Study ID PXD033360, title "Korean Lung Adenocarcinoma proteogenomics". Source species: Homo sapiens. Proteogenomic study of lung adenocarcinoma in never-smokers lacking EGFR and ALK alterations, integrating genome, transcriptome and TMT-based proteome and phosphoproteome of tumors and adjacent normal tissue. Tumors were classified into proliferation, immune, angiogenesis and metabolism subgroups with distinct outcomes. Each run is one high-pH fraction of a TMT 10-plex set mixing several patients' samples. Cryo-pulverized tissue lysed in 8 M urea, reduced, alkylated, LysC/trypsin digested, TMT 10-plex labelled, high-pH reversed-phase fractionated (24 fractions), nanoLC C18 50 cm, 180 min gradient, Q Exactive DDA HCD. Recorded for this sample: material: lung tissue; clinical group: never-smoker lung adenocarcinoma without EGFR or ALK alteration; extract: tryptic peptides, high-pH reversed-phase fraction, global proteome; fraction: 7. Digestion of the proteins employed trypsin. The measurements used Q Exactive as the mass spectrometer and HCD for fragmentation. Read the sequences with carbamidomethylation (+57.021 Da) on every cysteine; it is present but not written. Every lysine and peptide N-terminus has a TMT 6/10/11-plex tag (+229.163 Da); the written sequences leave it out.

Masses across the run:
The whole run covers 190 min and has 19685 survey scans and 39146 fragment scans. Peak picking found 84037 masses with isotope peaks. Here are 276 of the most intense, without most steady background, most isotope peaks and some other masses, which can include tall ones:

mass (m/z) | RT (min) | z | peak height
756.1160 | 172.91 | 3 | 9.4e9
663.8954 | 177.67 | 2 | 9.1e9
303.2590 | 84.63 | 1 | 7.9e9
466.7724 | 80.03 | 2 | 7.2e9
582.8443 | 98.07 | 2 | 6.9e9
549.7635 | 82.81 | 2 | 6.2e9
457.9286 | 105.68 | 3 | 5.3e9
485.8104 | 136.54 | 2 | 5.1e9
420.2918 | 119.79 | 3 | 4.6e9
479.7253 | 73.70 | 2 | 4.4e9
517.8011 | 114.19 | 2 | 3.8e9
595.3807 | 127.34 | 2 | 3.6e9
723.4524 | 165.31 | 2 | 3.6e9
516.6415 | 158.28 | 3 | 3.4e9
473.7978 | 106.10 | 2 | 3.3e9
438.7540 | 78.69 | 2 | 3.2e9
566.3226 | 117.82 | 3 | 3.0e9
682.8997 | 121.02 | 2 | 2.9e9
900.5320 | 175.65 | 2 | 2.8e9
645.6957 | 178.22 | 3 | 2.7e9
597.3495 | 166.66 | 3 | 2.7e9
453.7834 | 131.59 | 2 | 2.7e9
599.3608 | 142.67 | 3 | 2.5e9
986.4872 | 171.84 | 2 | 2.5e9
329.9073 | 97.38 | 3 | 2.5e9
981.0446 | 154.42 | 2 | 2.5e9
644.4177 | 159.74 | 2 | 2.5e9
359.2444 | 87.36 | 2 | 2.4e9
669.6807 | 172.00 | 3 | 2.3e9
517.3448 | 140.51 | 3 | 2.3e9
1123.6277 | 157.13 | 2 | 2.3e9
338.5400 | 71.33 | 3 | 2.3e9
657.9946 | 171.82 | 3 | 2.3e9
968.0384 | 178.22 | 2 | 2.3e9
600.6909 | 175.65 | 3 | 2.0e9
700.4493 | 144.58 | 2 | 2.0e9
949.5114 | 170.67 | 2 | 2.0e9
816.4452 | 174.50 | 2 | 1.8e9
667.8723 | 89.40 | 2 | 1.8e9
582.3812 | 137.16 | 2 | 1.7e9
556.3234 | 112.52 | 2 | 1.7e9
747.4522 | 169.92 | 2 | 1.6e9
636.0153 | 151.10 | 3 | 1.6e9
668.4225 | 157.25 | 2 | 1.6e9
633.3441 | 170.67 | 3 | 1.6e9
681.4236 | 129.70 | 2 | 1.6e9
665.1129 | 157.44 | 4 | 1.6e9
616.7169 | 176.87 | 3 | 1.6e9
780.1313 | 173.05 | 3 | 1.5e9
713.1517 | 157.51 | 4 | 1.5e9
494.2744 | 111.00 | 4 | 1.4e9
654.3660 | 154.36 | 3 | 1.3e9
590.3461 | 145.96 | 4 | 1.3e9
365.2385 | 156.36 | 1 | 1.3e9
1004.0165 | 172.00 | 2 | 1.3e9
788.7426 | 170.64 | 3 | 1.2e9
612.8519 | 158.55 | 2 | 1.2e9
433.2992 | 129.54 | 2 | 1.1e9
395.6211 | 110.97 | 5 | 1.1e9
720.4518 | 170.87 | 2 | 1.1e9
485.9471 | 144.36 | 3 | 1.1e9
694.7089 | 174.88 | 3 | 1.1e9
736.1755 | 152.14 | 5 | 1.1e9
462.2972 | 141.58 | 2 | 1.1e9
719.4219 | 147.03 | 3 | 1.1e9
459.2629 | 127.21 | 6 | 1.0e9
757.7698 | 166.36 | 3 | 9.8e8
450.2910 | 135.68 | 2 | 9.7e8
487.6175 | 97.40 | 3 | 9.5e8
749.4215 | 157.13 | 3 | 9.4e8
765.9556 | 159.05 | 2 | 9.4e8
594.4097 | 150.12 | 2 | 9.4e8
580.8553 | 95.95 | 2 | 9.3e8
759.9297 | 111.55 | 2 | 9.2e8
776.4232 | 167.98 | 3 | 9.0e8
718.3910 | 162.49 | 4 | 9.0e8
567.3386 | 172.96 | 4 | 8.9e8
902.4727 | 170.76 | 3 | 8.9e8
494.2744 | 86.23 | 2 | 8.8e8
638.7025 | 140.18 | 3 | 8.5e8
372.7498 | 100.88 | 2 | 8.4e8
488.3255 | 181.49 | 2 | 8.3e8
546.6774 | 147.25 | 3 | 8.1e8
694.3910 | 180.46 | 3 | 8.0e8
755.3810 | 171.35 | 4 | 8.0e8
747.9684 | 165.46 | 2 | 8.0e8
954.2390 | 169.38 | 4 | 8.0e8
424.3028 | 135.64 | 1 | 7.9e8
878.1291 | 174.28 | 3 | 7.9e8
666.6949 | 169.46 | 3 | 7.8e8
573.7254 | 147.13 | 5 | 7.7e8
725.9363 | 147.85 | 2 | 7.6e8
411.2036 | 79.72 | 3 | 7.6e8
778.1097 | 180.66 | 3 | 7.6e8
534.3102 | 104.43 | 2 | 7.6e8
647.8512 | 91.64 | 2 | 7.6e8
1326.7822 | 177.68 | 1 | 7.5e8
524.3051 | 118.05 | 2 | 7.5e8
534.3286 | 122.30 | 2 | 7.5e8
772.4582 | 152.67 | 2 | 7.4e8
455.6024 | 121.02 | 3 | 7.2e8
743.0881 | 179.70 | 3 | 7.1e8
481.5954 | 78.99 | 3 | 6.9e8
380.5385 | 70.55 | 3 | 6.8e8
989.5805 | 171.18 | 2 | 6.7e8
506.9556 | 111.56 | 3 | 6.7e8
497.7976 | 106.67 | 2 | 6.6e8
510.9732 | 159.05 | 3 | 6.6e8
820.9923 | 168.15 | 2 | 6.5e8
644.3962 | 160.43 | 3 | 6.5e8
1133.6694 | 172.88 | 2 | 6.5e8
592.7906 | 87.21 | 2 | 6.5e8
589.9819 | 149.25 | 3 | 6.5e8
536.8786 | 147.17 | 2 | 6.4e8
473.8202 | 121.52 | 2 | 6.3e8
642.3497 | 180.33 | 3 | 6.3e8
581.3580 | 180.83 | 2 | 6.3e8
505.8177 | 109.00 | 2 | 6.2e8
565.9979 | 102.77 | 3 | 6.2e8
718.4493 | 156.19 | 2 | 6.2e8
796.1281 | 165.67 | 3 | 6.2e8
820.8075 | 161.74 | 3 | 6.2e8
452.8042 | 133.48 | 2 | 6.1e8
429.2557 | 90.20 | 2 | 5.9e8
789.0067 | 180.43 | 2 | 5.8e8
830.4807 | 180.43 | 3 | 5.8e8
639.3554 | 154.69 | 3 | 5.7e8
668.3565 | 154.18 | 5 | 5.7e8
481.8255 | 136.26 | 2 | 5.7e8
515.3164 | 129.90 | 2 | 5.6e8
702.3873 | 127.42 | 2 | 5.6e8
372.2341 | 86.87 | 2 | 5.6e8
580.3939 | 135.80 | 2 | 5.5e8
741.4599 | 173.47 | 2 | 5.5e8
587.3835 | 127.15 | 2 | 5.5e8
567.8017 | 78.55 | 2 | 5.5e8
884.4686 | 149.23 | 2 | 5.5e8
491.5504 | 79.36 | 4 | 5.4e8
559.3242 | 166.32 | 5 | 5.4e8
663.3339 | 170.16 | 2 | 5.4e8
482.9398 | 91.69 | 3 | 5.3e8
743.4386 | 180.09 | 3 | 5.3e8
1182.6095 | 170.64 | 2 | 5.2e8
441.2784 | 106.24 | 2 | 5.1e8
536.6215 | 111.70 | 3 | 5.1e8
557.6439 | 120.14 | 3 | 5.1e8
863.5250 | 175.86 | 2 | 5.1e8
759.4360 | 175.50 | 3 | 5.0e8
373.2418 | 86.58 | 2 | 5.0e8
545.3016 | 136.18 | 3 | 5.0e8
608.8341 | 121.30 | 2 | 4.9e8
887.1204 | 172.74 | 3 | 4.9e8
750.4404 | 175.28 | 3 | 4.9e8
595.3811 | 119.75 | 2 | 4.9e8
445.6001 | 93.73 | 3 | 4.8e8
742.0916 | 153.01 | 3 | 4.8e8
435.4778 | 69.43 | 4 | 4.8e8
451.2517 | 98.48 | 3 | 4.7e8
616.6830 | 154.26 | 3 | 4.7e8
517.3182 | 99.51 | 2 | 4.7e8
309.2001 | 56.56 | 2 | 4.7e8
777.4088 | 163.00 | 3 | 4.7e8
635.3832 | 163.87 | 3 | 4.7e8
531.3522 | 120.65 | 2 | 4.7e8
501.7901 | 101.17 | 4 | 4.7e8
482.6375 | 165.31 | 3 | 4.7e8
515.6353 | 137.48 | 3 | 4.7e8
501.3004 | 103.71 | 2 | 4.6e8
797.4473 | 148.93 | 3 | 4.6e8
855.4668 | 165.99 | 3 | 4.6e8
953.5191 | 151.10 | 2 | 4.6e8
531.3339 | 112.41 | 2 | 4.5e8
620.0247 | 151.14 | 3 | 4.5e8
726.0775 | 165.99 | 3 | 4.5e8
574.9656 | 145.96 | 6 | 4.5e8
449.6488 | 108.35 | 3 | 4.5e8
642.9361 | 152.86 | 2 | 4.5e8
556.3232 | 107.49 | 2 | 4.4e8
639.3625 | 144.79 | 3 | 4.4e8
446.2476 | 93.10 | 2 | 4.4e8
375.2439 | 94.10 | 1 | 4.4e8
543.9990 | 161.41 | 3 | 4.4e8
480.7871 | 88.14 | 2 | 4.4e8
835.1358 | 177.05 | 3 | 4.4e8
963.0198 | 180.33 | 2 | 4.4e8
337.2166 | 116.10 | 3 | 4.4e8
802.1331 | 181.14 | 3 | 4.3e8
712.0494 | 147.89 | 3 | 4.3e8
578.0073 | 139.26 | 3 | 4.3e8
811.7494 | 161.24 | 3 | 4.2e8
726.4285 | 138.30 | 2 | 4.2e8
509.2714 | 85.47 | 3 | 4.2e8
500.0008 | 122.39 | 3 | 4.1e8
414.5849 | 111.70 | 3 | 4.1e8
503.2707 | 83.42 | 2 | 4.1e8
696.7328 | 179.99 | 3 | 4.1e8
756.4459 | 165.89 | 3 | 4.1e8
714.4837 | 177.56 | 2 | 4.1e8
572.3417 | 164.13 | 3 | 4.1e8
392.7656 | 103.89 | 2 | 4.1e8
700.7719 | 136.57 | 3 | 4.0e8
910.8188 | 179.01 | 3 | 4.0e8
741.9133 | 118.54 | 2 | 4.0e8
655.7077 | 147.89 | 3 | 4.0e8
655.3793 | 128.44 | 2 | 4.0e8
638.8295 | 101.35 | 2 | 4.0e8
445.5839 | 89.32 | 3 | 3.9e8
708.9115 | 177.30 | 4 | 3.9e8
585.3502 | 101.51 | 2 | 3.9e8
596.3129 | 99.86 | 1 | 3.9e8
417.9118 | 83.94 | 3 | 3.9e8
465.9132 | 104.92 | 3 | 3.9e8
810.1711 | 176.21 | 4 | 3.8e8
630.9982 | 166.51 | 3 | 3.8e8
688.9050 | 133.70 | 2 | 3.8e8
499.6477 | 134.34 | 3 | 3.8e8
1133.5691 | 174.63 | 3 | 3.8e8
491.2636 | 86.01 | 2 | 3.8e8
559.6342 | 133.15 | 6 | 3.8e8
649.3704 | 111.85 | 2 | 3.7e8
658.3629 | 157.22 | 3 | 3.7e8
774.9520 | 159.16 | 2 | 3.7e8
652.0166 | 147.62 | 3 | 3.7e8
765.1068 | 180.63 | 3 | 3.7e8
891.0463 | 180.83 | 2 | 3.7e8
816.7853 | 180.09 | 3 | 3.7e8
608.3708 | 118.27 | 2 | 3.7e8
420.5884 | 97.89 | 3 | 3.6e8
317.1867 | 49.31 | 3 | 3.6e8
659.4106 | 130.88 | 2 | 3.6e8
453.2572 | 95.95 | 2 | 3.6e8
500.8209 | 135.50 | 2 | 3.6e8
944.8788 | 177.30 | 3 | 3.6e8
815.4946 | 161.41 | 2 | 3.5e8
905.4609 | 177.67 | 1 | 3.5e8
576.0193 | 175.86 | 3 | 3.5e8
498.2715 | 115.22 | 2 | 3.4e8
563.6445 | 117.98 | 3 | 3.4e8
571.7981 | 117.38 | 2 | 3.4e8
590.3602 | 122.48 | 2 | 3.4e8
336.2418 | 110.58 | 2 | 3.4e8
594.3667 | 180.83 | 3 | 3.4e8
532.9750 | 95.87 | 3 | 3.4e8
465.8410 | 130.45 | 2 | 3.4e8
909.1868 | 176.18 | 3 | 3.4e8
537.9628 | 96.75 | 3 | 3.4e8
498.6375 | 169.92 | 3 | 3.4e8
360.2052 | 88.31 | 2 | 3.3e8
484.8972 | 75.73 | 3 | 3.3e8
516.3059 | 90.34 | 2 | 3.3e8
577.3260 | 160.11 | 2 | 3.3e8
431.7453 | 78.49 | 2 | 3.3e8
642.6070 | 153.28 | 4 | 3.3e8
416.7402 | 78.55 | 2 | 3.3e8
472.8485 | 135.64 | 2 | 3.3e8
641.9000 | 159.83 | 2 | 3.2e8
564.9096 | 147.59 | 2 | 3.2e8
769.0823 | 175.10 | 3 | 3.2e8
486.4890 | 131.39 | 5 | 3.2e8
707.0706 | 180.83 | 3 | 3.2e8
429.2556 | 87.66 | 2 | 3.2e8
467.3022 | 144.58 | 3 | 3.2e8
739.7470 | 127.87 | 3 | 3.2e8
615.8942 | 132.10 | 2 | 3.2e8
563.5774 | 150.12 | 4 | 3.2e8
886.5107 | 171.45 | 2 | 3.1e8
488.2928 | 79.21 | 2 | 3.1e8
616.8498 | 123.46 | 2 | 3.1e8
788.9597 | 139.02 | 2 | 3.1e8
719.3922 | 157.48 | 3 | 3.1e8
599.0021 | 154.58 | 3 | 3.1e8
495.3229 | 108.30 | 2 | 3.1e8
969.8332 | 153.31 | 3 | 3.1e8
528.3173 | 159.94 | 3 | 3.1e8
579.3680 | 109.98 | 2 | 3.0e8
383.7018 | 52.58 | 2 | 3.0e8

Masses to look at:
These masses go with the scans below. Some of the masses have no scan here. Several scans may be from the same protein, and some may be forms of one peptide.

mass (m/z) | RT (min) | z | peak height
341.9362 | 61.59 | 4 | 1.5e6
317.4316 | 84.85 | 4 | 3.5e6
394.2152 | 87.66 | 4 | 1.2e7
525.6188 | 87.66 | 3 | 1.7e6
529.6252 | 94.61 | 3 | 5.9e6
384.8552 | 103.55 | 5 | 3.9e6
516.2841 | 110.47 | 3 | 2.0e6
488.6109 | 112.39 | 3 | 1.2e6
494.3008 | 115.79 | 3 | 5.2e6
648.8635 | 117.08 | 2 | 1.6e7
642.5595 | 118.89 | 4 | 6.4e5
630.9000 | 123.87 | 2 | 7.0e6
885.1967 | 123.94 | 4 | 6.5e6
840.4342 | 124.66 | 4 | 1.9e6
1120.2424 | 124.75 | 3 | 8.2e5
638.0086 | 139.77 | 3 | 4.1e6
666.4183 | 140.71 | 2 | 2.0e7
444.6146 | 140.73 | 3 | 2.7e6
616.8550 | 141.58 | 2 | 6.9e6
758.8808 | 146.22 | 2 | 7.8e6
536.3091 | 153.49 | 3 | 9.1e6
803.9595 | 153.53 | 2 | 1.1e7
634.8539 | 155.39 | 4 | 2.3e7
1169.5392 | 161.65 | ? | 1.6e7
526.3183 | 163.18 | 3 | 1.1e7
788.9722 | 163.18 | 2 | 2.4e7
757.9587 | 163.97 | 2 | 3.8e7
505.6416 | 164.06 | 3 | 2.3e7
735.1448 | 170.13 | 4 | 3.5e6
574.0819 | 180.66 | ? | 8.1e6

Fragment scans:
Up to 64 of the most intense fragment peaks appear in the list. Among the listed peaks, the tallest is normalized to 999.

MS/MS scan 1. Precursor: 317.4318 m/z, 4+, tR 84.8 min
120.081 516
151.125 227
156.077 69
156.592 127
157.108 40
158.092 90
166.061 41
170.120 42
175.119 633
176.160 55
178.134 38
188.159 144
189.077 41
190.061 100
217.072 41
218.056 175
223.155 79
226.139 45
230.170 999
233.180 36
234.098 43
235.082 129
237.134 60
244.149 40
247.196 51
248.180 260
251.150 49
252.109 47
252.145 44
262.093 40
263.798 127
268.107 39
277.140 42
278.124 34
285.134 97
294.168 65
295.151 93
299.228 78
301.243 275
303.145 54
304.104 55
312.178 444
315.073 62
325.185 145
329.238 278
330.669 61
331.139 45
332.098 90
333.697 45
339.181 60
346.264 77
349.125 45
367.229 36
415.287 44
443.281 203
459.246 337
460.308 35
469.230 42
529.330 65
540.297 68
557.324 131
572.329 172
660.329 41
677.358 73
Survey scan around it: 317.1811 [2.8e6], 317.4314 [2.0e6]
Candidate: VNNHLFHR as its M+1 isotope (high, 99%)
From: Phosphatidylinositol 5-phosphate 4-kinase type-2 gamma (PIP4K2C, Q8TBX8)
Matched peaks: 120.08 imm(F), 156.59 y2++, 157.11 y1-H2O, 158.09 y1-NH3, 175.12 y1, 223.16 internal HL-CO, 230.17 tag ion, 237.13 y5+++, 251.15 internal HL, 252.11 internal NH, 285.13 internal FH, 294.17 y2-H2O, 295.15 y2-NH3, 301.24 a1, 312.18 y2, 329.24 b1, 339.18 b4-NH3++, 415.29 a2, 443.28 b2, 459.25 y3, 529.33 a3, 540.30 b3-NH3, 557.32 b3, 572.33 y4, 677.36 b4-NH3

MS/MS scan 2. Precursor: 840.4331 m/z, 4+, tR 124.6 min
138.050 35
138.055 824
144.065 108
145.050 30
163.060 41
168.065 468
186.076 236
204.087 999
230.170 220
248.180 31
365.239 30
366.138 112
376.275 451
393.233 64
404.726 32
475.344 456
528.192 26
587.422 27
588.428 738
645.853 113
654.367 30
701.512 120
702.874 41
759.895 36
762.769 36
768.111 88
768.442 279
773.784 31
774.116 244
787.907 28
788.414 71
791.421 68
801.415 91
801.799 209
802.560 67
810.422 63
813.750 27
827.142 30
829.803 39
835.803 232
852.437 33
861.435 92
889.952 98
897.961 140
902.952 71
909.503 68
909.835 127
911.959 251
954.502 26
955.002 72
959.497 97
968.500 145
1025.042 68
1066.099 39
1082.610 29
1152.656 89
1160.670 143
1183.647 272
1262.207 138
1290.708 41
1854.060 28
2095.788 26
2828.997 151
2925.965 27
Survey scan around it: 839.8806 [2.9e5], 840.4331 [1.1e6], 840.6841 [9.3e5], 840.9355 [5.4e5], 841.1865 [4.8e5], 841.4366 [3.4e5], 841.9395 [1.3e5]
Candidate: YTGTRPSNLANNTILVK carrying about 1038 Da of N-glycan of unsettled composition (fairly high, 90%)
From: UDP-glucuronosyltransferase 1A6 (UGT1A6, P19224) (or a close relative)
Matched peaks: 138.06 HexNAc fragment, 144.07 HexNAc fragment, 168.07 HexNAc-2H2O, 186.08 HexNAc-H2O, 204.09 HexNAc, 230.17 tag ion, 365.24 a1, 366.14 HexHexNAc, 376.28 y1, 393.23 b1, 404.73 b5++, 475.34 y2, 528.19 Hex2HexNAc, 588.43 y3, 645.85 b10++, 701.51 y4, 702.87 b11++, 759.90 b12++, 774.12 Y0+++, 791.42 b5-NH3, 801.42 b13-H2O++, 802.56 y5, 810.42 b13++, 909.50 Y2+++, 909.84 Y2+++ 13C, 1160.67 Y0++, 1262.21 Y1++, 1290.71 b10

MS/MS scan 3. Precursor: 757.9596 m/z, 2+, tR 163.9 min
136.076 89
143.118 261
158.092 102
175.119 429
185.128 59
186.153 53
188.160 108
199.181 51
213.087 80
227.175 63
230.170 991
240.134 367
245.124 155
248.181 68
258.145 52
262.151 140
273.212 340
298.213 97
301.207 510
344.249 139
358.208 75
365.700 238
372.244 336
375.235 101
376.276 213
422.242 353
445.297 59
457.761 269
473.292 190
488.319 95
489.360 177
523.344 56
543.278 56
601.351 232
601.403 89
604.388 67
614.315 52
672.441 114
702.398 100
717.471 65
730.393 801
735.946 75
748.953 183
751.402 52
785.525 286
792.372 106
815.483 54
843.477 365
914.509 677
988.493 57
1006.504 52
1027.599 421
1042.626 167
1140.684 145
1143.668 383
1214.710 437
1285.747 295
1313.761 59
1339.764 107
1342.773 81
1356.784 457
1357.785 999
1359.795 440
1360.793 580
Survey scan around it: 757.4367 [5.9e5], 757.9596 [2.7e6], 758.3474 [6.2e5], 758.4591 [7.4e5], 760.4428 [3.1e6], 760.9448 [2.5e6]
Candidate: AATQELALLISR (high, 99%)
From: Envoplakin (EVPL, Q92817)
Matched peaks: 158.09 y1-NH3, 175.12 y1, 185.13 internal LA, 199.18 internal LL-CO, 227.18 internal LL, 230.17 tag ion, 245.12 y2-NH3, 262.15 y2, 273.21 a1, 298.21 internal LAL, 301.21 b1, 344.25 a2, 358.21 y3-NH3, 372.24 b2, 375.24 y3, 445.30 a3, 473.29 b3, 488.32 y4, 601.35 b4, 601.40 y5, 672.44 y6, 702.40 a5, 730.39 b5, 748.95 precursor-H2O++, 785.53 y7, 815.48 a6, 843.48 b6, 914.51 b7, 1027.60 b8, 1042.63 y9, 1140.68 b9, 1143.67 y10, 1214.71 y11

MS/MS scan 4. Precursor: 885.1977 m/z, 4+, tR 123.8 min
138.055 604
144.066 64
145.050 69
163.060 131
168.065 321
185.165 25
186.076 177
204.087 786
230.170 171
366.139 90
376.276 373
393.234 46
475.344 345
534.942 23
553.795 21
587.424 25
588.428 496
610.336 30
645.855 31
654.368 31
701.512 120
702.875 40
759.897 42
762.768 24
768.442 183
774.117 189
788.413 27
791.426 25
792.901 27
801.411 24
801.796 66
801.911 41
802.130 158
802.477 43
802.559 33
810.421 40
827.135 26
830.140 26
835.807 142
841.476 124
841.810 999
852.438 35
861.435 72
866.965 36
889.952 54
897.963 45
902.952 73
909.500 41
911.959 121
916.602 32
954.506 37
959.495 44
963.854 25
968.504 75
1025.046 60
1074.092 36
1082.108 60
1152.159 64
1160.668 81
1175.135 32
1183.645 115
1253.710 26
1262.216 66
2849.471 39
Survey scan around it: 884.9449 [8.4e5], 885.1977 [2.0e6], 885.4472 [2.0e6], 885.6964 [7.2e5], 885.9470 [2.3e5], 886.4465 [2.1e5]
Candidate: YTGTRPSNLAN[Glycan:HexNAc2Hex5]NTILVK as its M+1 isotope (fairly high, 90%)
From: UDP-glucuronosyltransferase 1A6 (UGT1A6, P19224) (or a close relative)
Matched peaks: 138.06 HexNAc fragment, 144.07 HexNAc fragment, 168.07 HexNAc-2H2O, 186.08 HexNAc-H2O, 204.09 HexNAc, 230.17 tag ion, 366.14 HexHexNAc, 376.28 y1, 393.23 b1, 475.34 y2, 553.80 b8++, 588.43 y3, 610.34 b9++, 645.86 b10++, 701.51 y4, 702.88 b11++, 759.90 b12++, 774.12 Y0+++, 791.43 b5-NH3, 801.41 b13-H2O++, 801.91 b13-NH3++, 802.56 y5, 810.42 b13++, 841.81 Y1+++, 866.97 b14++, 909.50 Y2+++, 916.60 y6, 1160.67 Y0++, 1262.22 Y1++

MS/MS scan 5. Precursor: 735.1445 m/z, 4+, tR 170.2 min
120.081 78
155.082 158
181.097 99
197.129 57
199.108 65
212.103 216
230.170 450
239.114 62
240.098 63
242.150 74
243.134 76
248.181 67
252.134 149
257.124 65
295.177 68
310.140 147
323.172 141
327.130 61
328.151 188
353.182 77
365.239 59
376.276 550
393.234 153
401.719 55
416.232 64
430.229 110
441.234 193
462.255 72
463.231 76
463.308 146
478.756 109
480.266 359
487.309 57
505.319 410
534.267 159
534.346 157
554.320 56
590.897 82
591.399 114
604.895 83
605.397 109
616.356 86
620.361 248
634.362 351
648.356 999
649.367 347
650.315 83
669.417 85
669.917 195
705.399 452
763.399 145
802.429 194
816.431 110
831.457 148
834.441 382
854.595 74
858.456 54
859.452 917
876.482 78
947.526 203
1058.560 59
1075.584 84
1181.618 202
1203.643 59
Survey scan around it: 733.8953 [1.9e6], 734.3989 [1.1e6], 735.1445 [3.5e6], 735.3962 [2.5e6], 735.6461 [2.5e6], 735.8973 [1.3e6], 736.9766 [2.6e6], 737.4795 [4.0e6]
Candidate: YSPAPGGPPGAPTELLQQLEAEEK (high, 99%)
From: Envoplakin (EVPL, Q92817)
Matched peaks: 155.08 internal PG, 181.10 internal PT-H2O, 199.11 internal PT, 212.10 internal PGG, 230.17 tag ion, 242.15 internal LQ, 243.13 internal EL, 252.13 internal GPP, 257.12 internal QQ, 310.14 internal PTE-H2O, 323.17 internal PAPG, 328.15 internal PTE, 353.18 internal SPAP, 365.24 a1, 376.28 y1, 393.23 b1, 441.23 internal PTEL, 462.26 b2-H2O, 463.23 internal PGGPPG, 480.27 b2, 487.31 y2-H2O, 505.32 y2, 554.32 internal PTELL, 616.36 y3-H2O, 620.36 a4, 634.36 y3, 648.36 b4, 705.40 y4, 802.43 b6, 816.43 y5-H2O, 831.46 a7, 834.44 y5, 859.45 b7, 947.53 y6, 1058.56 y7-NH3, 1075.58 y7, 1181.62 b11, 1203.64 y8

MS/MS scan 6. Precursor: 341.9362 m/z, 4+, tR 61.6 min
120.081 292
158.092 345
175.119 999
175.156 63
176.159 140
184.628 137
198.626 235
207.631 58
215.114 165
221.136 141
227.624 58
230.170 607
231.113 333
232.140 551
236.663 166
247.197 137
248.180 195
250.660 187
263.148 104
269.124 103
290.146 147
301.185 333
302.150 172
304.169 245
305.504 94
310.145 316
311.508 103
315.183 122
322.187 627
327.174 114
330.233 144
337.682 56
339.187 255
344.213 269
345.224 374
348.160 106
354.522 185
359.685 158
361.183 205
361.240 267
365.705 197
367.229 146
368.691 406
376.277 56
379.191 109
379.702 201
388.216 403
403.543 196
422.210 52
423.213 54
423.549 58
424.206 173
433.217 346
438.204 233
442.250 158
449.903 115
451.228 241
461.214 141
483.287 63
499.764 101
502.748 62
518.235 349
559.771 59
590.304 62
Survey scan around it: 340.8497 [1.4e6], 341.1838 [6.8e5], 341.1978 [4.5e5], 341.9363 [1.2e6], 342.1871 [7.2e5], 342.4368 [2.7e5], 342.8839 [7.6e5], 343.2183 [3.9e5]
Candidate: NREEREFR (high, 98%)
From: Translocation protein SEC63 homolog (SEC63, Q9UGP8)
Matched peaks: 120.08 imm(F), 158.09 y1-NH3, 175.12 y1, 230.17 tag ion, 250.66 b2++, 304.17 y4++, 305.50 b5+++, 315.18 b3++, 322.19 y2, 337.68 precursor-NH3++++, 344.21 b1, 359.69 y5-H2O++, 368.69 y5++, 379.70 b4++, 424.21 y6-H2O++, 433.22 y6++, 451.23 y3, 483.29 b2-NH3, 502.75 y7-NH3++, 590.30 y4-NH3

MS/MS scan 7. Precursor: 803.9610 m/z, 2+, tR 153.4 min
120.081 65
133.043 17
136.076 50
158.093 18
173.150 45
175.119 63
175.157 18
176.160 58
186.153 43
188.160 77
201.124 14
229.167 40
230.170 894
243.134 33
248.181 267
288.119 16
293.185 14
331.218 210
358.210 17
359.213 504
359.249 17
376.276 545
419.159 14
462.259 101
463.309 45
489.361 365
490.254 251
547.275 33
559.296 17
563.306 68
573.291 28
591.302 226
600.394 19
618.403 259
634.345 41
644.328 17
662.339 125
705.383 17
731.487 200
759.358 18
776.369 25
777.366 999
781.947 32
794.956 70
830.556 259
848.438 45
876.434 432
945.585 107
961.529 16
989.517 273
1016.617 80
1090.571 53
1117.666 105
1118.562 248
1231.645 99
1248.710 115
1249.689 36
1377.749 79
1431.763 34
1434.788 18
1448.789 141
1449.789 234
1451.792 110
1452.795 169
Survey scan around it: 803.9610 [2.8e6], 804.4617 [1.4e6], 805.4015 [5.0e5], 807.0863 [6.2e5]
Candidate: EMTADVIELK (high, 99%)
From: Isoleucine--tRNA ligase, mitochondrial (IARS2, Q9NSE4)
Matched peaks: 230.17 tag ion, 243.13 internal IE, 288.12 internal TAD, 331.22 a1, 359.21 b1, 359.25 y1-NH3, 376.28 y1, 419.16 internal MTAD, 462.26 a2, 489.36 y2, 490.25 b2, 563.31 a3, 573.29 b3-H2O, 591.30 b3, 600.39 y3-H2O, 618.40 y3, 634.35 a4, 644.33 b4-H2O, 662.34 b4, 731.49 y4, 759.36 b5-H2O, 777.37 b5, 794.96 precursor-H2O++, 830.56 y5, 848.44 a6, 876.43 b6, 945.59 y6, 961.53 a7, 989.52 b7, 1016.62 y7, 1090.57 a8, 1117.67 y8, 1118.56 b8, 1231.65 b9, 1248.71 y9

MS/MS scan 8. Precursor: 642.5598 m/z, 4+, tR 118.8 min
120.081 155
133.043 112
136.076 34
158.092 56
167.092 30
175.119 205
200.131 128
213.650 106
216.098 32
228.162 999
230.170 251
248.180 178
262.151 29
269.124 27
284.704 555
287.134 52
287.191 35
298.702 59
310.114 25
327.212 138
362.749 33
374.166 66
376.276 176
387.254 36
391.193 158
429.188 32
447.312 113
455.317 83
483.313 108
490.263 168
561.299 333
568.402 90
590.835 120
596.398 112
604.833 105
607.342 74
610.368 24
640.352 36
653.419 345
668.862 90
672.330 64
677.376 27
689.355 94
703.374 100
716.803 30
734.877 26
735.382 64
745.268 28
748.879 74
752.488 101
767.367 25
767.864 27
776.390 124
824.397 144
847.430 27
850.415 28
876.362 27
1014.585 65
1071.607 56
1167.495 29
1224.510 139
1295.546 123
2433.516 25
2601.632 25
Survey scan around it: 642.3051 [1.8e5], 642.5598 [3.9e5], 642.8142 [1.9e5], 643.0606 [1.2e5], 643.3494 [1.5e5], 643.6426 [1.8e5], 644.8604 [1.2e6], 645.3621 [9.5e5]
Candidate: GM[Oxidation]LLGVFDGHAGCACSQAVSER (fairly high, 90%)
From: [Pyruvate dehydrogenase [acetyl-transferring]]-phosphatase 1, mitochondrial (PDP1, Q9P0J1)
Matched peaks: 120.08 imm(F), 133.04 imm(C(cam)), 158.09 y1-NH3, 175.12 y1, 230.17 tag ion, 287.13 y2-NH3, 287.19 b1, 310.11 internal DGH, 374.17 y3-NH3, 391.19 y3, 483.31 b3-CH4SO, 490.26 y4, 561.30 y5, 596.40 b4-CH4SO, 653.42 b5-CH4SO, 672.33 y6-NH3, 689.36 y6, 716.80 y13++, 752.49 b6-CH4SO, 776.39 y7, 876.36 y16++, 1014.59 b8-CH4SO, 1071.61 b9-CH4SO, 1167.50 y10, 1224.51 y11, 1295.55 y12

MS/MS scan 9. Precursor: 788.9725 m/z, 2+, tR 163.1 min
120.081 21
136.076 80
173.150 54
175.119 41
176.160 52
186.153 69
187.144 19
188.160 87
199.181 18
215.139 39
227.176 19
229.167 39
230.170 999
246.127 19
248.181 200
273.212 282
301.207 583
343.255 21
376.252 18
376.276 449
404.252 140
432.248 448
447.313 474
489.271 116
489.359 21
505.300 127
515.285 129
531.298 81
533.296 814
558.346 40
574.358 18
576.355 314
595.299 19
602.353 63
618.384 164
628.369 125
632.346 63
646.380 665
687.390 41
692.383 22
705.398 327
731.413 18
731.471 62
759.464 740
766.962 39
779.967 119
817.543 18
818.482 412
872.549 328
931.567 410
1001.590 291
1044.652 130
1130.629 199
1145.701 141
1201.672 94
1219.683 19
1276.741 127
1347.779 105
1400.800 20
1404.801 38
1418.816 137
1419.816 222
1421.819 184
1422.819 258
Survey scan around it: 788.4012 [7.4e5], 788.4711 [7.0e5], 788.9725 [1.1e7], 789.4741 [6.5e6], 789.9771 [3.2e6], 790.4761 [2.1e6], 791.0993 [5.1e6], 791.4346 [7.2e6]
Candidate: AMTILLEEAK (high, 99%)
From: Double-stranded RNA-specific adenosine deaminase (ADAR, P55265)
Matched peaks: 187.14 internal TI-CO, 199.18 internal IL-CO, 215.14 internal TI, 227.18 internal IL, 230.17 tag ion, 273.21 a1, 301.21 b1, 376.28 y1, 404.25 a2, 432.25 b2, 447.31 y2, 505.30 a3, 515.29 b3-H2O, 533.30 b3, 558.35 y3-H2O, 576.36 y3, 618.38 a4, 628.37 b4-H2O, 646.38 b4, 687.39 y4-H2O, 705.40 y4, 731.47 a5, 759.46 b5, 779.97 precursor-H2O++, 818.48 y5, 872.55 b6, 931.57 y6, 1001.59 b7, 1044.65 y7, 1130.63 b8, 1145.70 y8, 1201.67 b9, 1276.74 y9

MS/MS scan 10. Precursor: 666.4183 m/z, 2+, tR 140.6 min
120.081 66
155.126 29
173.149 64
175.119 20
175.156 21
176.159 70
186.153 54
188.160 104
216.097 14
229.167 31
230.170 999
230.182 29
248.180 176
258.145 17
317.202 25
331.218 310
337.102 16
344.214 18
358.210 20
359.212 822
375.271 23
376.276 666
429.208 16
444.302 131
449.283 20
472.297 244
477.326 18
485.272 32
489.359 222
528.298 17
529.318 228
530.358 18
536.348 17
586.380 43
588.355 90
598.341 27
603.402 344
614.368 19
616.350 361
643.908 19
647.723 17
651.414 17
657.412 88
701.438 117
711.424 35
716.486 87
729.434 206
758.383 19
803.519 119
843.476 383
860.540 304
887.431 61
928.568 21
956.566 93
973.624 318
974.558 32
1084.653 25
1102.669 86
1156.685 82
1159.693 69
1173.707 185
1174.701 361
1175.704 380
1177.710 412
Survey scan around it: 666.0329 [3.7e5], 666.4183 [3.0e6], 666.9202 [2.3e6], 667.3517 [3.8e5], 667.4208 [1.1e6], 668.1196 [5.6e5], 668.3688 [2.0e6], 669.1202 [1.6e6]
Candidate: EIGSINLK (high, 99%)
From: Translocation protein SEC63 homolog (SEC63, Q9UGP8)
Matched peaks: 230.17 tag ion, 258.15 internal IGS, 331.22 a1, 359.21 b1, 376.28 y1, 444.30 a2, 472.30 b2, 489.36 y2, 529.32 b3, 586.38 y3-NH3, 588.36 a4, 598.34 b4-H2O, 603.40 y3, 616.35 b4, 657.41 precursor-H2O++, 701.44 a5, 711.42 b5-H2O, 716.49 y4, 729.43 b5, 803.52 y5, 843.48 b6, 860.54 y6, 928.57 a7, 956.57 b7, 973.62 y7

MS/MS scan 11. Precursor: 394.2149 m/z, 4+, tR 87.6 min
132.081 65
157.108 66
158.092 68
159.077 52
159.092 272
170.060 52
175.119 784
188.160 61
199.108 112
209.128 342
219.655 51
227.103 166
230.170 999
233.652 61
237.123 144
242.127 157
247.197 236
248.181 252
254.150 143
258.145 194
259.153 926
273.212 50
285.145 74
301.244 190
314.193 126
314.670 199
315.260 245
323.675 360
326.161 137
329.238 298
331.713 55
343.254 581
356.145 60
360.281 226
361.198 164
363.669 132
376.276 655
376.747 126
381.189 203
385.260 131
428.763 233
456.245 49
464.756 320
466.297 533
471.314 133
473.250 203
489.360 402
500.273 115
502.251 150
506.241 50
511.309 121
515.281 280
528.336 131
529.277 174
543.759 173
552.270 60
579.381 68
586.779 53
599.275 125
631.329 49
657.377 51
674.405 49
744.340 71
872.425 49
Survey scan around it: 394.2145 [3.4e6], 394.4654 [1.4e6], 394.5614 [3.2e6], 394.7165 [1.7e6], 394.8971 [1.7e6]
Candidate: LQGERDEWRR (high, 99%)
From: Envoplakin (EVPL, Q92817)
Matched peaks: 157.11 y1-H2O, 158.09 y1-NH3, 159.09 imm(W), 175.12 y1, 230.17 tag ion, 259.15 y3++, 314.19 y2-NH3, 314.67 y4-H2O++, 315.26 a1, 323.68 y4++, 343.25 b1, 381.19 y5++, 456.25 b6-NH3++, 464.76 b6++, 471.31 b2, 500.27 y3-NH3, 511.31 b3-NH3, 528.34 b3, 529.28 b7++, 543.76 y8-NH3++, 552.27 y8++, 657.38 b4, 744.34 y5-NH3

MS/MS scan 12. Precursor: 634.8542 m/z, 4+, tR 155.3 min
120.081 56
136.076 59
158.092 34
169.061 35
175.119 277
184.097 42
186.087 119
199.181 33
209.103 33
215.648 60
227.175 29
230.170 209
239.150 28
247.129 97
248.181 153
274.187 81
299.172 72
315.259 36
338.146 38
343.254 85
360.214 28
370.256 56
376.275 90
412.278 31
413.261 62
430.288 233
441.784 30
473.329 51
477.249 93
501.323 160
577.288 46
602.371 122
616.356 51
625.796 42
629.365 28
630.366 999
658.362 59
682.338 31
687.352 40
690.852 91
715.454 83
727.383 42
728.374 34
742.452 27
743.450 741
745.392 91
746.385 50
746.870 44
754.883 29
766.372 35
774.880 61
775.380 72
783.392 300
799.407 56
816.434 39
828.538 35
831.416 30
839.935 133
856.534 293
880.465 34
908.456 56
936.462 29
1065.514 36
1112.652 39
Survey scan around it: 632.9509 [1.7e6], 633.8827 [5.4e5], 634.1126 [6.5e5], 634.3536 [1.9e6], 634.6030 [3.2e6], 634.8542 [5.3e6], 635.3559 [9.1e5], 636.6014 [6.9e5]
Candidate: LSAELLLGQLNAEHAEADVRR as its M+2 isotope (high, 99%)
From: TGF-beta-activated kinase 1 and MAP3K7-binding protein 1 (TAB1, Q15750)
Matched peaks: 158.09 y1-NH3, 175.12 y1, 186.09 internal GQ, 199.18 internal LL-CO, 209.10 internal HA, 215.65 y3++, 227.18 internal LL, 230.17 tag ion, 299.17 internal LGQ, 315.26 a1, 338.15 internal AEH, 343.25 b1, 412.28 b2-H2O, 413.26 y3-NH3, 430.29 b2, 473.33 a3, 477.25 y8++, 501.32 b3, 577.29 y10++, 602.37 a4, 616.36 y5, 625.80 y11-NH3++, 630.37 b4, 682.34 y12-NH3++, 690.85 y12++, 715.45 a5, 727.38 y6-H2O, 728.37 y6-NH3, 743.45 b5, 745.39 y6, 754.88 y13++, 774.88 y14-NH3++, 775.38 y14-NH3++ 13C, 783.39 y14++, 799.41 y7-NH3, 816.43 y7, 828.54 a6, 831.42 y15-NH3++, 839.94 y15++, 856.53 b6, 936.46 y8-NH3, 1065.51 y9-NH3

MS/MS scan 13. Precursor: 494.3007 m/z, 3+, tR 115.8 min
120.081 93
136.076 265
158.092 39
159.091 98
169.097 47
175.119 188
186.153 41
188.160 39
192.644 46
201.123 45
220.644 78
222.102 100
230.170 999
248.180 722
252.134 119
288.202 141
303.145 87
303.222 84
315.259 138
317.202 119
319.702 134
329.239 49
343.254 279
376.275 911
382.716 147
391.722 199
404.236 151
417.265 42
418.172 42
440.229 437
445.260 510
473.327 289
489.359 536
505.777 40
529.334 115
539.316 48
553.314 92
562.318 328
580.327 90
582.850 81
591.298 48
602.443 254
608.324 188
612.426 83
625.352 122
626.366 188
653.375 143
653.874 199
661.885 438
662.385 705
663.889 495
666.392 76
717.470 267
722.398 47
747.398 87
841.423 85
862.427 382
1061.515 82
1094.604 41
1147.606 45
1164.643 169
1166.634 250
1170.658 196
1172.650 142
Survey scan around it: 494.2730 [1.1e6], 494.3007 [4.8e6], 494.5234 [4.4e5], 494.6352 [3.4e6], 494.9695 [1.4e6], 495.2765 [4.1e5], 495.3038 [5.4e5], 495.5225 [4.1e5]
Candidate: SQYRDLLK (high, 99%)
From: Envoplakin (EVPL, Q92817)
Matched peaks: 136.08 imm(Y), 230.17 tag ion, 317.20 b1, 376.28 y1, 382.72 b4++, 417.27 a2, 440.23 b5++, 445.26 b2, 489.36 y2, 553.31 b7++, 580.33 a3, 582.85 y7++, 591.30 b3-NH3, 602.44 y3, 608.32 b3, 717.47 y4, 747.40 b4-NH3, 862.43 b5-NH3

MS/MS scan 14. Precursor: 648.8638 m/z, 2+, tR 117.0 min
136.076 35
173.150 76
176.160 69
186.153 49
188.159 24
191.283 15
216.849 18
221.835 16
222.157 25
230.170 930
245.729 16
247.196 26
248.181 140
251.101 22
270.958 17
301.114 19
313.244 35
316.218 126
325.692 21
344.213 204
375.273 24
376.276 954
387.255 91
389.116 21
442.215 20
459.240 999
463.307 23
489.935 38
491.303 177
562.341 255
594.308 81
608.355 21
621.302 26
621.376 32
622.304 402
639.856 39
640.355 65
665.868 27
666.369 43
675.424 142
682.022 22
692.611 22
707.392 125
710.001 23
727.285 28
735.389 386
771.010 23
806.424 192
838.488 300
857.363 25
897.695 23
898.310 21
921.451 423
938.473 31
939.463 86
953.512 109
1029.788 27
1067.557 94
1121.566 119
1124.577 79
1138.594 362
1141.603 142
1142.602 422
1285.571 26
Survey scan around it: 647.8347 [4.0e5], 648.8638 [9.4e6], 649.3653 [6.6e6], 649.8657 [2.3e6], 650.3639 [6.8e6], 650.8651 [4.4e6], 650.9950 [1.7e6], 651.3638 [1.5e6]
Candidate: NDYLADK (high, 99%)
From: Elongation factor 1-beta (EEF1B2, P24534)
Matched peaks: 136.08 imm(Y), 230.17 tag ion, 316.22 a1, 344.21 b1, 376.28 y1, 442.22 b2-NH3, 459.24 b2, 491.30 y2, 562.34 y3, 594.31 a3, 622.30 b3, 639.86 precursor-H2O++, 640.36 precursor-NH3++, 675.42 y4, 707.39 a4, 735.39 b4, 806.42 b5, 838.49 y5, 921.45 b6, 953.51 y6

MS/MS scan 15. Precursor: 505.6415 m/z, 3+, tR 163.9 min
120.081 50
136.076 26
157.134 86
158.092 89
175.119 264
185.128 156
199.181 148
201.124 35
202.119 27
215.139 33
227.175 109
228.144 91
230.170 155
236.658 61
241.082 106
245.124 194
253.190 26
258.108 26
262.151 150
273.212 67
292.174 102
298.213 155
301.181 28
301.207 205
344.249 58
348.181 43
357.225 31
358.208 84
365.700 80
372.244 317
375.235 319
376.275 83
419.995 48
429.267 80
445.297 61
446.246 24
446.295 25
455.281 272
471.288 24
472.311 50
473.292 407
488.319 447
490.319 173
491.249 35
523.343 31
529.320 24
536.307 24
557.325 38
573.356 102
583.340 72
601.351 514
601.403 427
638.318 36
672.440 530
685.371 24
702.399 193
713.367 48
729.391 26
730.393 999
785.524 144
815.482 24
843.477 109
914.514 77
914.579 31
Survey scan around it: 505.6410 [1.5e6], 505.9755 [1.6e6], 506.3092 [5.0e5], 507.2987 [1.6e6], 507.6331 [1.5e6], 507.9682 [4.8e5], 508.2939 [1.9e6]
Same neutral mass as scan 3, in a different charge state and at about the same time. Shared peaks include that scan's b7, y1, y2, y3, y4, y5, y6 and y7.
Candidate: AATQELALLISR (high, 99%)
From: Envoplakin (EVPL, Q92817)
Matched peaks: 157.13 internal LA-CO, 158.09 y1-NH3, 175.12 y1, 185.13 internal LA, 199.18 internal LL-CO, 201.12 internal IS, 227.18 internal LL, 230.17 tag ion, 245.12 y2-NH3, 258.11 internal QE, 262.15 y2, 273.21 a1, 298.21 internal LAL, 301.21 b1, 344.25 a2, 357.23 y3-H2O, 358.21 y3-NH3, 372.24 b2, 375.24 y3, 445.30 a3, 455.28 b3-H2O, 471.29 y4-NH3, 473.29 b3, 488.32 y4, 573.36 a4, 583.34 b4-H2O, 601.35 b4, 601.40 y5, 672.44 y6, 702.40 a5, 713.37 b5-NH3, 730.39 b5, 785.52 y7, 815.48 a6, 843.48 b6, 914.51 b7

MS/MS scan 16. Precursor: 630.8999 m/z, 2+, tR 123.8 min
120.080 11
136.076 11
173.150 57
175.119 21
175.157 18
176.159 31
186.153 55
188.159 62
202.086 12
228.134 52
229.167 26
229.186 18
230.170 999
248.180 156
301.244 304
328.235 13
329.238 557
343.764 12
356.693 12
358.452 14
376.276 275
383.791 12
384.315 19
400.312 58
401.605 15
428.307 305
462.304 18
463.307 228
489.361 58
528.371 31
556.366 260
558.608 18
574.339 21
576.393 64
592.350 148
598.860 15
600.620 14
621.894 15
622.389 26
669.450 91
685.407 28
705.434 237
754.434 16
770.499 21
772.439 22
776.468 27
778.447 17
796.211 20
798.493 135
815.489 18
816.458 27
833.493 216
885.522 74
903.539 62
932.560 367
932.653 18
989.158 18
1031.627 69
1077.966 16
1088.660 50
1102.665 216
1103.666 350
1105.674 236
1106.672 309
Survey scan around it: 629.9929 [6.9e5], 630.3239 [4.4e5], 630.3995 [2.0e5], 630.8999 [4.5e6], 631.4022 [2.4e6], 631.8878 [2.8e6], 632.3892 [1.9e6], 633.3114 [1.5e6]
Candidate: VVQLESK (high, 99%)
From: Envoplakin (EVPL, Q92817)
Matched peaks: 228.13 internal VQ, 230.17 tag ion, 301.24 a1, 329.24 b1, 376.28 y1, 400.31 a2, 428.31 b2, 463.31 y2, 528.37 a3, 556.37 b3, 574.34 y3-H2O, 592.35 y3, 621.89 precursor-H2O++, 622.39 precursor-NH3++, 669.45 b4, 705.43 y4, 770.50 a5, 798.49 b5, 815.49 y5-H2O, 816.46 y5-NH3, 833.49 y5, 885.52 b6, 932.56 y6

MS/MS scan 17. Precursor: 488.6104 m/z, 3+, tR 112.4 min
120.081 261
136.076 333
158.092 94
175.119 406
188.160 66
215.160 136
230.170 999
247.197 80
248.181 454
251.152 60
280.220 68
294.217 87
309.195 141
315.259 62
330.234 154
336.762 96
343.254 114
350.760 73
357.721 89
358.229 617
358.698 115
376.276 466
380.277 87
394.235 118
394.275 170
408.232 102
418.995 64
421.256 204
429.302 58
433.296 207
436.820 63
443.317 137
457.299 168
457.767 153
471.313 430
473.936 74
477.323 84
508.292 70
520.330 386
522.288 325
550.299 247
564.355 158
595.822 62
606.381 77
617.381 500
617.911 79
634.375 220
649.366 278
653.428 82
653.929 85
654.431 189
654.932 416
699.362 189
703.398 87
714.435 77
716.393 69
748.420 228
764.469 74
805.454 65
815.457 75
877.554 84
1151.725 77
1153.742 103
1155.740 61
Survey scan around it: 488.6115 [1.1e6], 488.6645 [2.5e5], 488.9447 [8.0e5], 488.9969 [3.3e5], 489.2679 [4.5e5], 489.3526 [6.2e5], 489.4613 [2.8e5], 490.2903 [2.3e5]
Candidate: RDGTGVVEFVR (high, 99%)
From: Serine/arginine-rich splicing factor 1 (SRSF1, Q07955)
Matched peaks: 120.08 imm(F), 158.09 y1-NH3, 175.12 y1, 230.17 tag ion, 251.15 b2++, 358.70 b5++, 408.23 b6++, 421.26 y3, 457.77 b7++, 522.29 b8++, 550.30 y4, 595.82 b9++, 649.37 y5, 699.36 b5-NH3, 716.39 b5, 805.45 y7, 815.46 b6

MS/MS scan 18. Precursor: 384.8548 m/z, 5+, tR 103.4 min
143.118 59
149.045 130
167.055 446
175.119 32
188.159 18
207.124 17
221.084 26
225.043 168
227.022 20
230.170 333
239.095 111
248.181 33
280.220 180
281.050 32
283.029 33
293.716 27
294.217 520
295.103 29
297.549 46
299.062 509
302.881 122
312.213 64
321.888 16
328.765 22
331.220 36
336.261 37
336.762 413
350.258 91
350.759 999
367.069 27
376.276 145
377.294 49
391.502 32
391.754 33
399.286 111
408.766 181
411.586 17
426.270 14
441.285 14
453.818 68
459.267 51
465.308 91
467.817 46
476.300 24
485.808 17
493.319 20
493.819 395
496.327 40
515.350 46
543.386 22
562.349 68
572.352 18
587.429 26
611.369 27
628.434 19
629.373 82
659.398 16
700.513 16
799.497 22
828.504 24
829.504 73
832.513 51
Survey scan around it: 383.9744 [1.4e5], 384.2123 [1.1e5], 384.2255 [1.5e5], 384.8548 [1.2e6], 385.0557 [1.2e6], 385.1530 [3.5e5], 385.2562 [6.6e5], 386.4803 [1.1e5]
Candidate: KLPHGLGNLRK (high, 99%)
From: Leucine-rich repeat protein SHOC-2 (SHOC2, Q9UQ13)
Matched peaks: 230.17 tag ion, 294.22 b1++, 312.21 b4+++, 331.22 b5+++, 350.76 b2++, 376.28 y1, 399.29 b3++, 408.77 y5++, 465.31 y6++, 467.82 b4++, 493.82 y7++, 496.33 b5++, 515.35 y2-NH3, 562.35 y8++, 587.43 b1, 628.43 y3-NH3, 700.51 b2, 799.50 y5-NH3

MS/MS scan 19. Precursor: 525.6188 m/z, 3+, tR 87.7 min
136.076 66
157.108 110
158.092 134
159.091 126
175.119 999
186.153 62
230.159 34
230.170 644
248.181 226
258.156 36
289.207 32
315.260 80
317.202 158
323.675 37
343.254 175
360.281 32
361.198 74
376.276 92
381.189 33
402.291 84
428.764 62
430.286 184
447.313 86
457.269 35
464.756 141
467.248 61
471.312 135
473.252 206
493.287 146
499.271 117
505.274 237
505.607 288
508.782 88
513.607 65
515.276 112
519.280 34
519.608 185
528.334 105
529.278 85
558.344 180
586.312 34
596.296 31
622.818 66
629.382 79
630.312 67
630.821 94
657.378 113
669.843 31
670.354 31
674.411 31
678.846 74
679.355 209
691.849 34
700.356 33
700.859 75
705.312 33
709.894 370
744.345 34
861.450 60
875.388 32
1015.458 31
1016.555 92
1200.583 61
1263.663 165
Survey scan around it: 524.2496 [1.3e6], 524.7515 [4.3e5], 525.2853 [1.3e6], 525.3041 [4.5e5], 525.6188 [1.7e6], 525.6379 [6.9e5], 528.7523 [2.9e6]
Candidate: LQGERDEWRR as its M+1 isotope (high, 99%)
From: Envoplakin (EVPL, Q92817)
Matched peaks: 157.11 y1-H2O, 158.09 y1-NH3, 159.09 imm(W), 175.12 y1, 230.17 tag ion, 315.26 a1, 323.68 y4++, 343.25 b1, 381.19 y5++, 464.76 b6++, 471.31 b2, 519.28 precursor-H2O+++, 519.61 precursor-NH3+++, 528.33 b3, 529.28 b7++, 629.38 a4, 657.38 b4, 691.85 b9-NH3++, 744.35 y5-NH3

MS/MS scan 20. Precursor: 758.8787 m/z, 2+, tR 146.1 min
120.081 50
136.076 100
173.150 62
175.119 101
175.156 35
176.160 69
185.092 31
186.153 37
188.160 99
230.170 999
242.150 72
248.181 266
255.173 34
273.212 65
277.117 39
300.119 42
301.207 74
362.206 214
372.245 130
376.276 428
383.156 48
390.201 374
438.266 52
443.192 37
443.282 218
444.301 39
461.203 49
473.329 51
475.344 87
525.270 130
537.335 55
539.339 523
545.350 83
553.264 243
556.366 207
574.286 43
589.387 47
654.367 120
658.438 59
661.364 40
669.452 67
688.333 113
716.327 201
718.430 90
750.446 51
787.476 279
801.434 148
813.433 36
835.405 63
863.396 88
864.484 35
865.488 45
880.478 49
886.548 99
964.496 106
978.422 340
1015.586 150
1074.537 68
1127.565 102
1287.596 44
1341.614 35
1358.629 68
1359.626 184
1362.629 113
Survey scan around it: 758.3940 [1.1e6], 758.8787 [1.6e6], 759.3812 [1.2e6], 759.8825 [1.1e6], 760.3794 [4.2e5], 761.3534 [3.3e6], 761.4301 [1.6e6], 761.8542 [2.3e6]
Candidate: CYYFDYK (high, 99%)
From: 26S proteasome non-ATPase regulatory subunit 8 (PSMD8, P48556)
Matched peaks: 120.08 imm(F), 136.08 imm(Y), 230.17 tag ion, 362.21 a1, 376.28 y1, 390.20 b1, 525.27 a2, 539.34 y2, 553.26 b2, 654.37 y3, 688.33 a3, 716.33 b3, 801.43 y4, 835.41 a4, 863.40 b4, 964.50 y5, 978.42 b5, 1127.57 y6

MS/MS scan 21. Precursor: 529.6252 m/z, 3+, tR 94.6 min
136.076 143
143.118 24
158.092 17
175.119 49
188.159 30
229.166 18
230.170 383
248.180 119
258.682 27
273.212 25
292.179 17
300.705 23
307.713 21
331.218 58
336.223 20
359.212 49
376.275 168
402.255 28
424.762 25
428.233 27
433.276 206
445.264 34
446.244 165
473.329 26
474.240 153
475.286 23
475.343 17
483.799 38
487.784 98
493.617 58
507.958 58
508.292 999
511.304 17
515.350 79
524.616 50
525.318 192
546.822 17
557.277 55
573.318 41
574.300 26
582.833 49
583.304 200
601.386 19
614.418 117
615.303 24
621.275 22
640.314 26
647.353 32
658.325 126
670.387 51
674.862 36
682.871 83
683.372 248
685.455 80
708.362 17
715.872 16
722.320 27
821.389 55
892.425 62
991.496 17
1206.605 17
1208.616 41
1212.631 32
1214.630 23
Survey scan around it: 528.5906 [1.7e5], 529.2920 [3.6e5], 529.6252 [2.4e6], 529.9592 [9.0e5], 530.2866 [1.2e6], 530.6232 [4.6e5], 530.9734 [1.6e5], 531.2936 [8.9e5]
Candidate: EDM[Oxidation]TYAVRK (high, 99%)
From: Serine/arginine-rich splicing factor 1 (SRSF1, Q07955)
Matched peaks: 136.08 imm(Y), 230.17 tag ion, 307.71 y3-NH3++, 331.22 a1, 359.21 b1, 376.28 y1, 424.76 y5-NH3++, 433.28 y5++, 446.24 a2, 474.24 b2, 475.29 y6-NH3++, 483.80 y6++, 508.29 precursor-CH4SO+++, 515.35 y2-NH3, 557.28 b3-CH4SO, 614.42 y3-NH3, 621.28 b3, 658.33 b4-CH4SO, 685.46 y4-NH3, 722.32 b4, 821.39 b5-CH4SO, 892.43 b6-CH4SO, 991.50 b7-CH4SO

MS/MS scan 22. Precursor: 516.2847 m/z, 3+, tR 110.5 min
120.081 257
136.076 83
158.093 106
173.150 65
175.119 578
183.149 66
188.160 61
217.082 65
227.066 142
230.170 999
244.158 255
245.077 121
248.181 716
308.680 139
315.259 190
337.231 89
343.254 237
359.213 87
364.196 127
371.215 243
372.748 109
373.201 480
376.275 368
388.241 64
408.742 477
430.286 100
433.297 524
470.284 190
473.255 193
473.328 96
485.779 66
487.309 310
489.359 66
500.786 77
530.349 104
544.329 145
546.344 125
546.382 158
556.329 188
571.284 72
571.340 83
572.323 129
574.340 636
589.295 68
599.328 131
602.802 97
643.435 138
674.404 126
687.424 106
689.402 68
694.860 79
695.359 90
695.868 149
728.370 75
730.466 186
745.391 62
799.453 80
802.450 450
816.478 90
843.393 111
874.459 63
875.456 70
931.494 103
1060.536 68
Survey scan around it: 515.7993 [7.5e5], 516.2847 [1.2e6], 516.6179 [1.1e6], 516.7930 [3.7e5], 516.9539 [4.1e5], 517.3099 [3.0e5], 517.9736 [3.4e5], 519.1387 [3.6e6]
Candidate: LSGSLDEEVGRR (high, 99%)
From: Envoplakin (EVPL, Q92817)
Matched peaks: 158.09 y1-NH3, 175.12 y1, 217.08 internal DE-CO, 227.07 internal DE-H2O, 230.17 tag ion, 244.16 y4++, 245.08 internal DE, 308.68 y5++, 315.26 a1, 343.25 b1, 364.20 y6-H2O++, 371.22 y3-NH3, 373.20 y6++, 388.24 y3, 430.29 b2, 470.28 y4-NH3, 487.31 b3, 546.34 a4, 556.33 b4-H2O, 574.34 b4, 599.33 y5-NH3, 602.80 y11++, 687.42 b5, 728.37 y6-NH3, 745.39 y6, 802.45 b6, 843.39 y7-NH3, 931.49 b7, 1060.54 b8

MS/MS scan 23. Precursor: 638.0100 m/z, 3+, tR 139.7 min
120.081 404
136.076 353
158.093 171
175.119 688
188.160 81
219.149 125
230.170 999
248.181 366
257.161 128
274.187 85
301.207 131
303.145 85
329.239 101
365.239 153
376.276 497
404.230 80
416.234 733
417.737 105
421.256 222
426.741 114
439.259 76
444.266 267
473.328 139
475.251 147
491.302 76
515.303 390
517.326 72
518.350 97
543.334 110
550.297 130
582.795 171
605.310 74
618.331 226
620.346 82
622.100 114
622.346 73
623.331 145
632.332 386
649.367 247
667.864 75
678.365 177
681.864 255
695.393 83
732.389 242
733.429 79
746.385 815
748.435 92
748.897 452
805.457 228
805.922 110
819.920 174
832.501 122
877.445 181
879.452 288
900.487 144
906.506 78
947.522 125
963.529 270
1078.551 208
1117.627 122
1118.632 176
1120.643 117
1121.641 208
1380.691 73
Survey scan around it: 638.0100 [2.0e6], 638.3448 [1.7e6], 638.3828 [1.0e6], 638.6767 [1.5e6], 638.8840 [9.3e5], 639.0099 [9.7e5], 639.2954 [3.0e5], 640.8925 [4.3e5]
Compared with scan 17, the neutral mass is about 448.20 Da heavier. The peaks in common include that scan's y1, y3, y4, y5 and y7. Shifted by that mass, divided by the ion's charge: that scan's b2++ to 475.25 (b6++ here), b5++ to 582.80 (b9++ here), b6++ to 632.33 (b10++ here), b7++ to 681.86 (b11++ here), b8++ to 746.39 (b12++ here).
Candidate: ADVYRDGTGVVEFVR (high, 99%)
From: Serine/arginine-rich splicing factor 1 (SRSF1, Q07955)
Matched peaks: 120.08 imm(F), 136.08 imm(Y), 158.09 y1-NH3, 175.12 y1, 230.17 tag ion, 257.16 y2-NH3, 274.19 y2, 301.21 b1, 404.23 y3-NH3, 416.23 b2, 417.74 b5++, 421.26 y3, 475.25 b6++, 515.30 b3, 550.30 y4, 582.80 b9++, 623.33 b10-H2O++, 632.33 b10++, 649.37 y5, 678.37 b4, 681.86 b11++, 746.39 b12++, 748.44 y6, 748.90 y13++, 805.46 y7, 819.92 b13++, 906.51 y8, 963.53 y9, 1078.55 y10, 1380.69 y12-NH3

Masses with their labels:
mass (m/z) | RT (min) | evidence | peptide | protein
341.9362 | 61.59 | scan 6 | NREEREFR | SEC63
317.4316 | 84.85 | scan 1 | VNNHLFHR as its M+1 isotope | PIP4K2C
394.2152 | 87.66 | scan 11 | LQGERDEWRR | EVPL
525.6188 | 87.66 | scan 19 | LQGERDEWRR as its M+1 isotope | EVPL
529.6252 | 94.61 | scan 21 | EDM[Oxidation]TYAVRK | SRSF1
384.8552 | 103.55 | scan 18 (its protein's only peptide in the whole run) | KLPHGLGNLRK | SHOC2 (rests on one peptide)
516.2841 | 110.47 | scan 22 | LSGSLDEEVGRR | EVPL
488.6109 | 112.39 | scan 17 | RDGTGVVEFVR | SRSF1
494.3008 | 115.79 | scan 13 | SQYRDLLK | EVPL
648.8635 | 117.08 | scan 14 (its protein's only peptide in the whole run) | NDYLADK | EEF1B2 (rests on one peptide)
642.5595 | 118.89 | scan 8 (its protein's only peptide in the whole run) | GM[Oxidation]LLGVFDGHAGCACSQAVSER | PDP1 (rests on one peptide)
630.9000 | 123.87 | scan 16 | VVQLESK | EVPL
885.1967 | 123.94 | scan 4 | YTGTRPSNLAN[Glycan:HexNAc2Hex5]NTILVK as its M+1 isotope | UGT1A6 (or a close relative)
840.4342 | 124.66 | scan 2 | YTGTRPSNLANNTILVK with an N-glycan of about 1038 Da, composition not settled | UGT1A6 (or a close relative)
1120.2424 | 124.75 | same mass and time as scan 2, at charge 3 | YTGTRPSNLANNTILVK with an N-glycan of about 1038 Da, composition not settled | UGT1A6 (or a close relative)
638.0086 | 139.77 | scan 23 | ADVYRDGTGVVEFVR | SRSF1
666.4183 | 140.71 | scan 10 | EIGSINLK | SEC63
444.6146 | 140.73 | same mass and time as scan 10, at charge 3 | EIGSINLK | SEC63
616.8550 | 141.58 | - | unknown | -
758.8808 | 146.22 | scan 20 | CYYFDYK | PSMD8
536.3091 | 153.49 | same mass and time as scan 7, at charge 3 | EMTADVIELK | IARS2
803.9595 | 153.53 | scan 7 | EMTADVIELK | IARS2
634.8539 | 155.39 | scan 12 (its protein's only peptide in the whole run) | LSAELLLGQLNAEHAEADVRR as its M+2 isotope | TAB1 (rests on one peptide)
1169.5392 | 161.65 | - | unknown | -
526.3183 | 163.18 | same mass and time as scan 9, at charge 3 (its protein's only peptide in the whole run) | AMTILLEEAK | ADAR (rests on one peptide)
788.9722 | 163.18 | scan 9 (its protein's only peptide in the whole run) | AMTILLEEAK | ADAR (rests on one peptide)
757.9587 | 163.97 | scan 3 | AATQELALLISR | EVPL
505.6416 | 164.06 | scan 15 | AATQELALLISR | EVPL
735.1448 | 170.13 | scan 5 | YSPAPGGPPGAPTELLQQLEAEEK | EVPL
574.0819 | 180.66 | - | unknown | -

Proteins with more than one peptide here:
- Scans 3, 5, 11, 13, 15, 16, 19 and 22: 6 peptides of Envoplakin (EVPL, Q92817). These scans cover residues 34-45, 209-216, 360-383, 1000-1006, 1294-1303 and 1391-1402 of its 2033 residues.
- Scans 6 and 10: 2 peptides of Translocation protein SEC63 homolog (SEC63, Q9UGP8). These scans cover residues 280-287 and 349-356 of its 760 residues.
- Scans 17, 21 and 23: 3 peptides of Serine/arginine-rich splicing factor 1 (SRSF1, Q07955). These scans cover residues 150-164 and 166-174 of its 248 residues.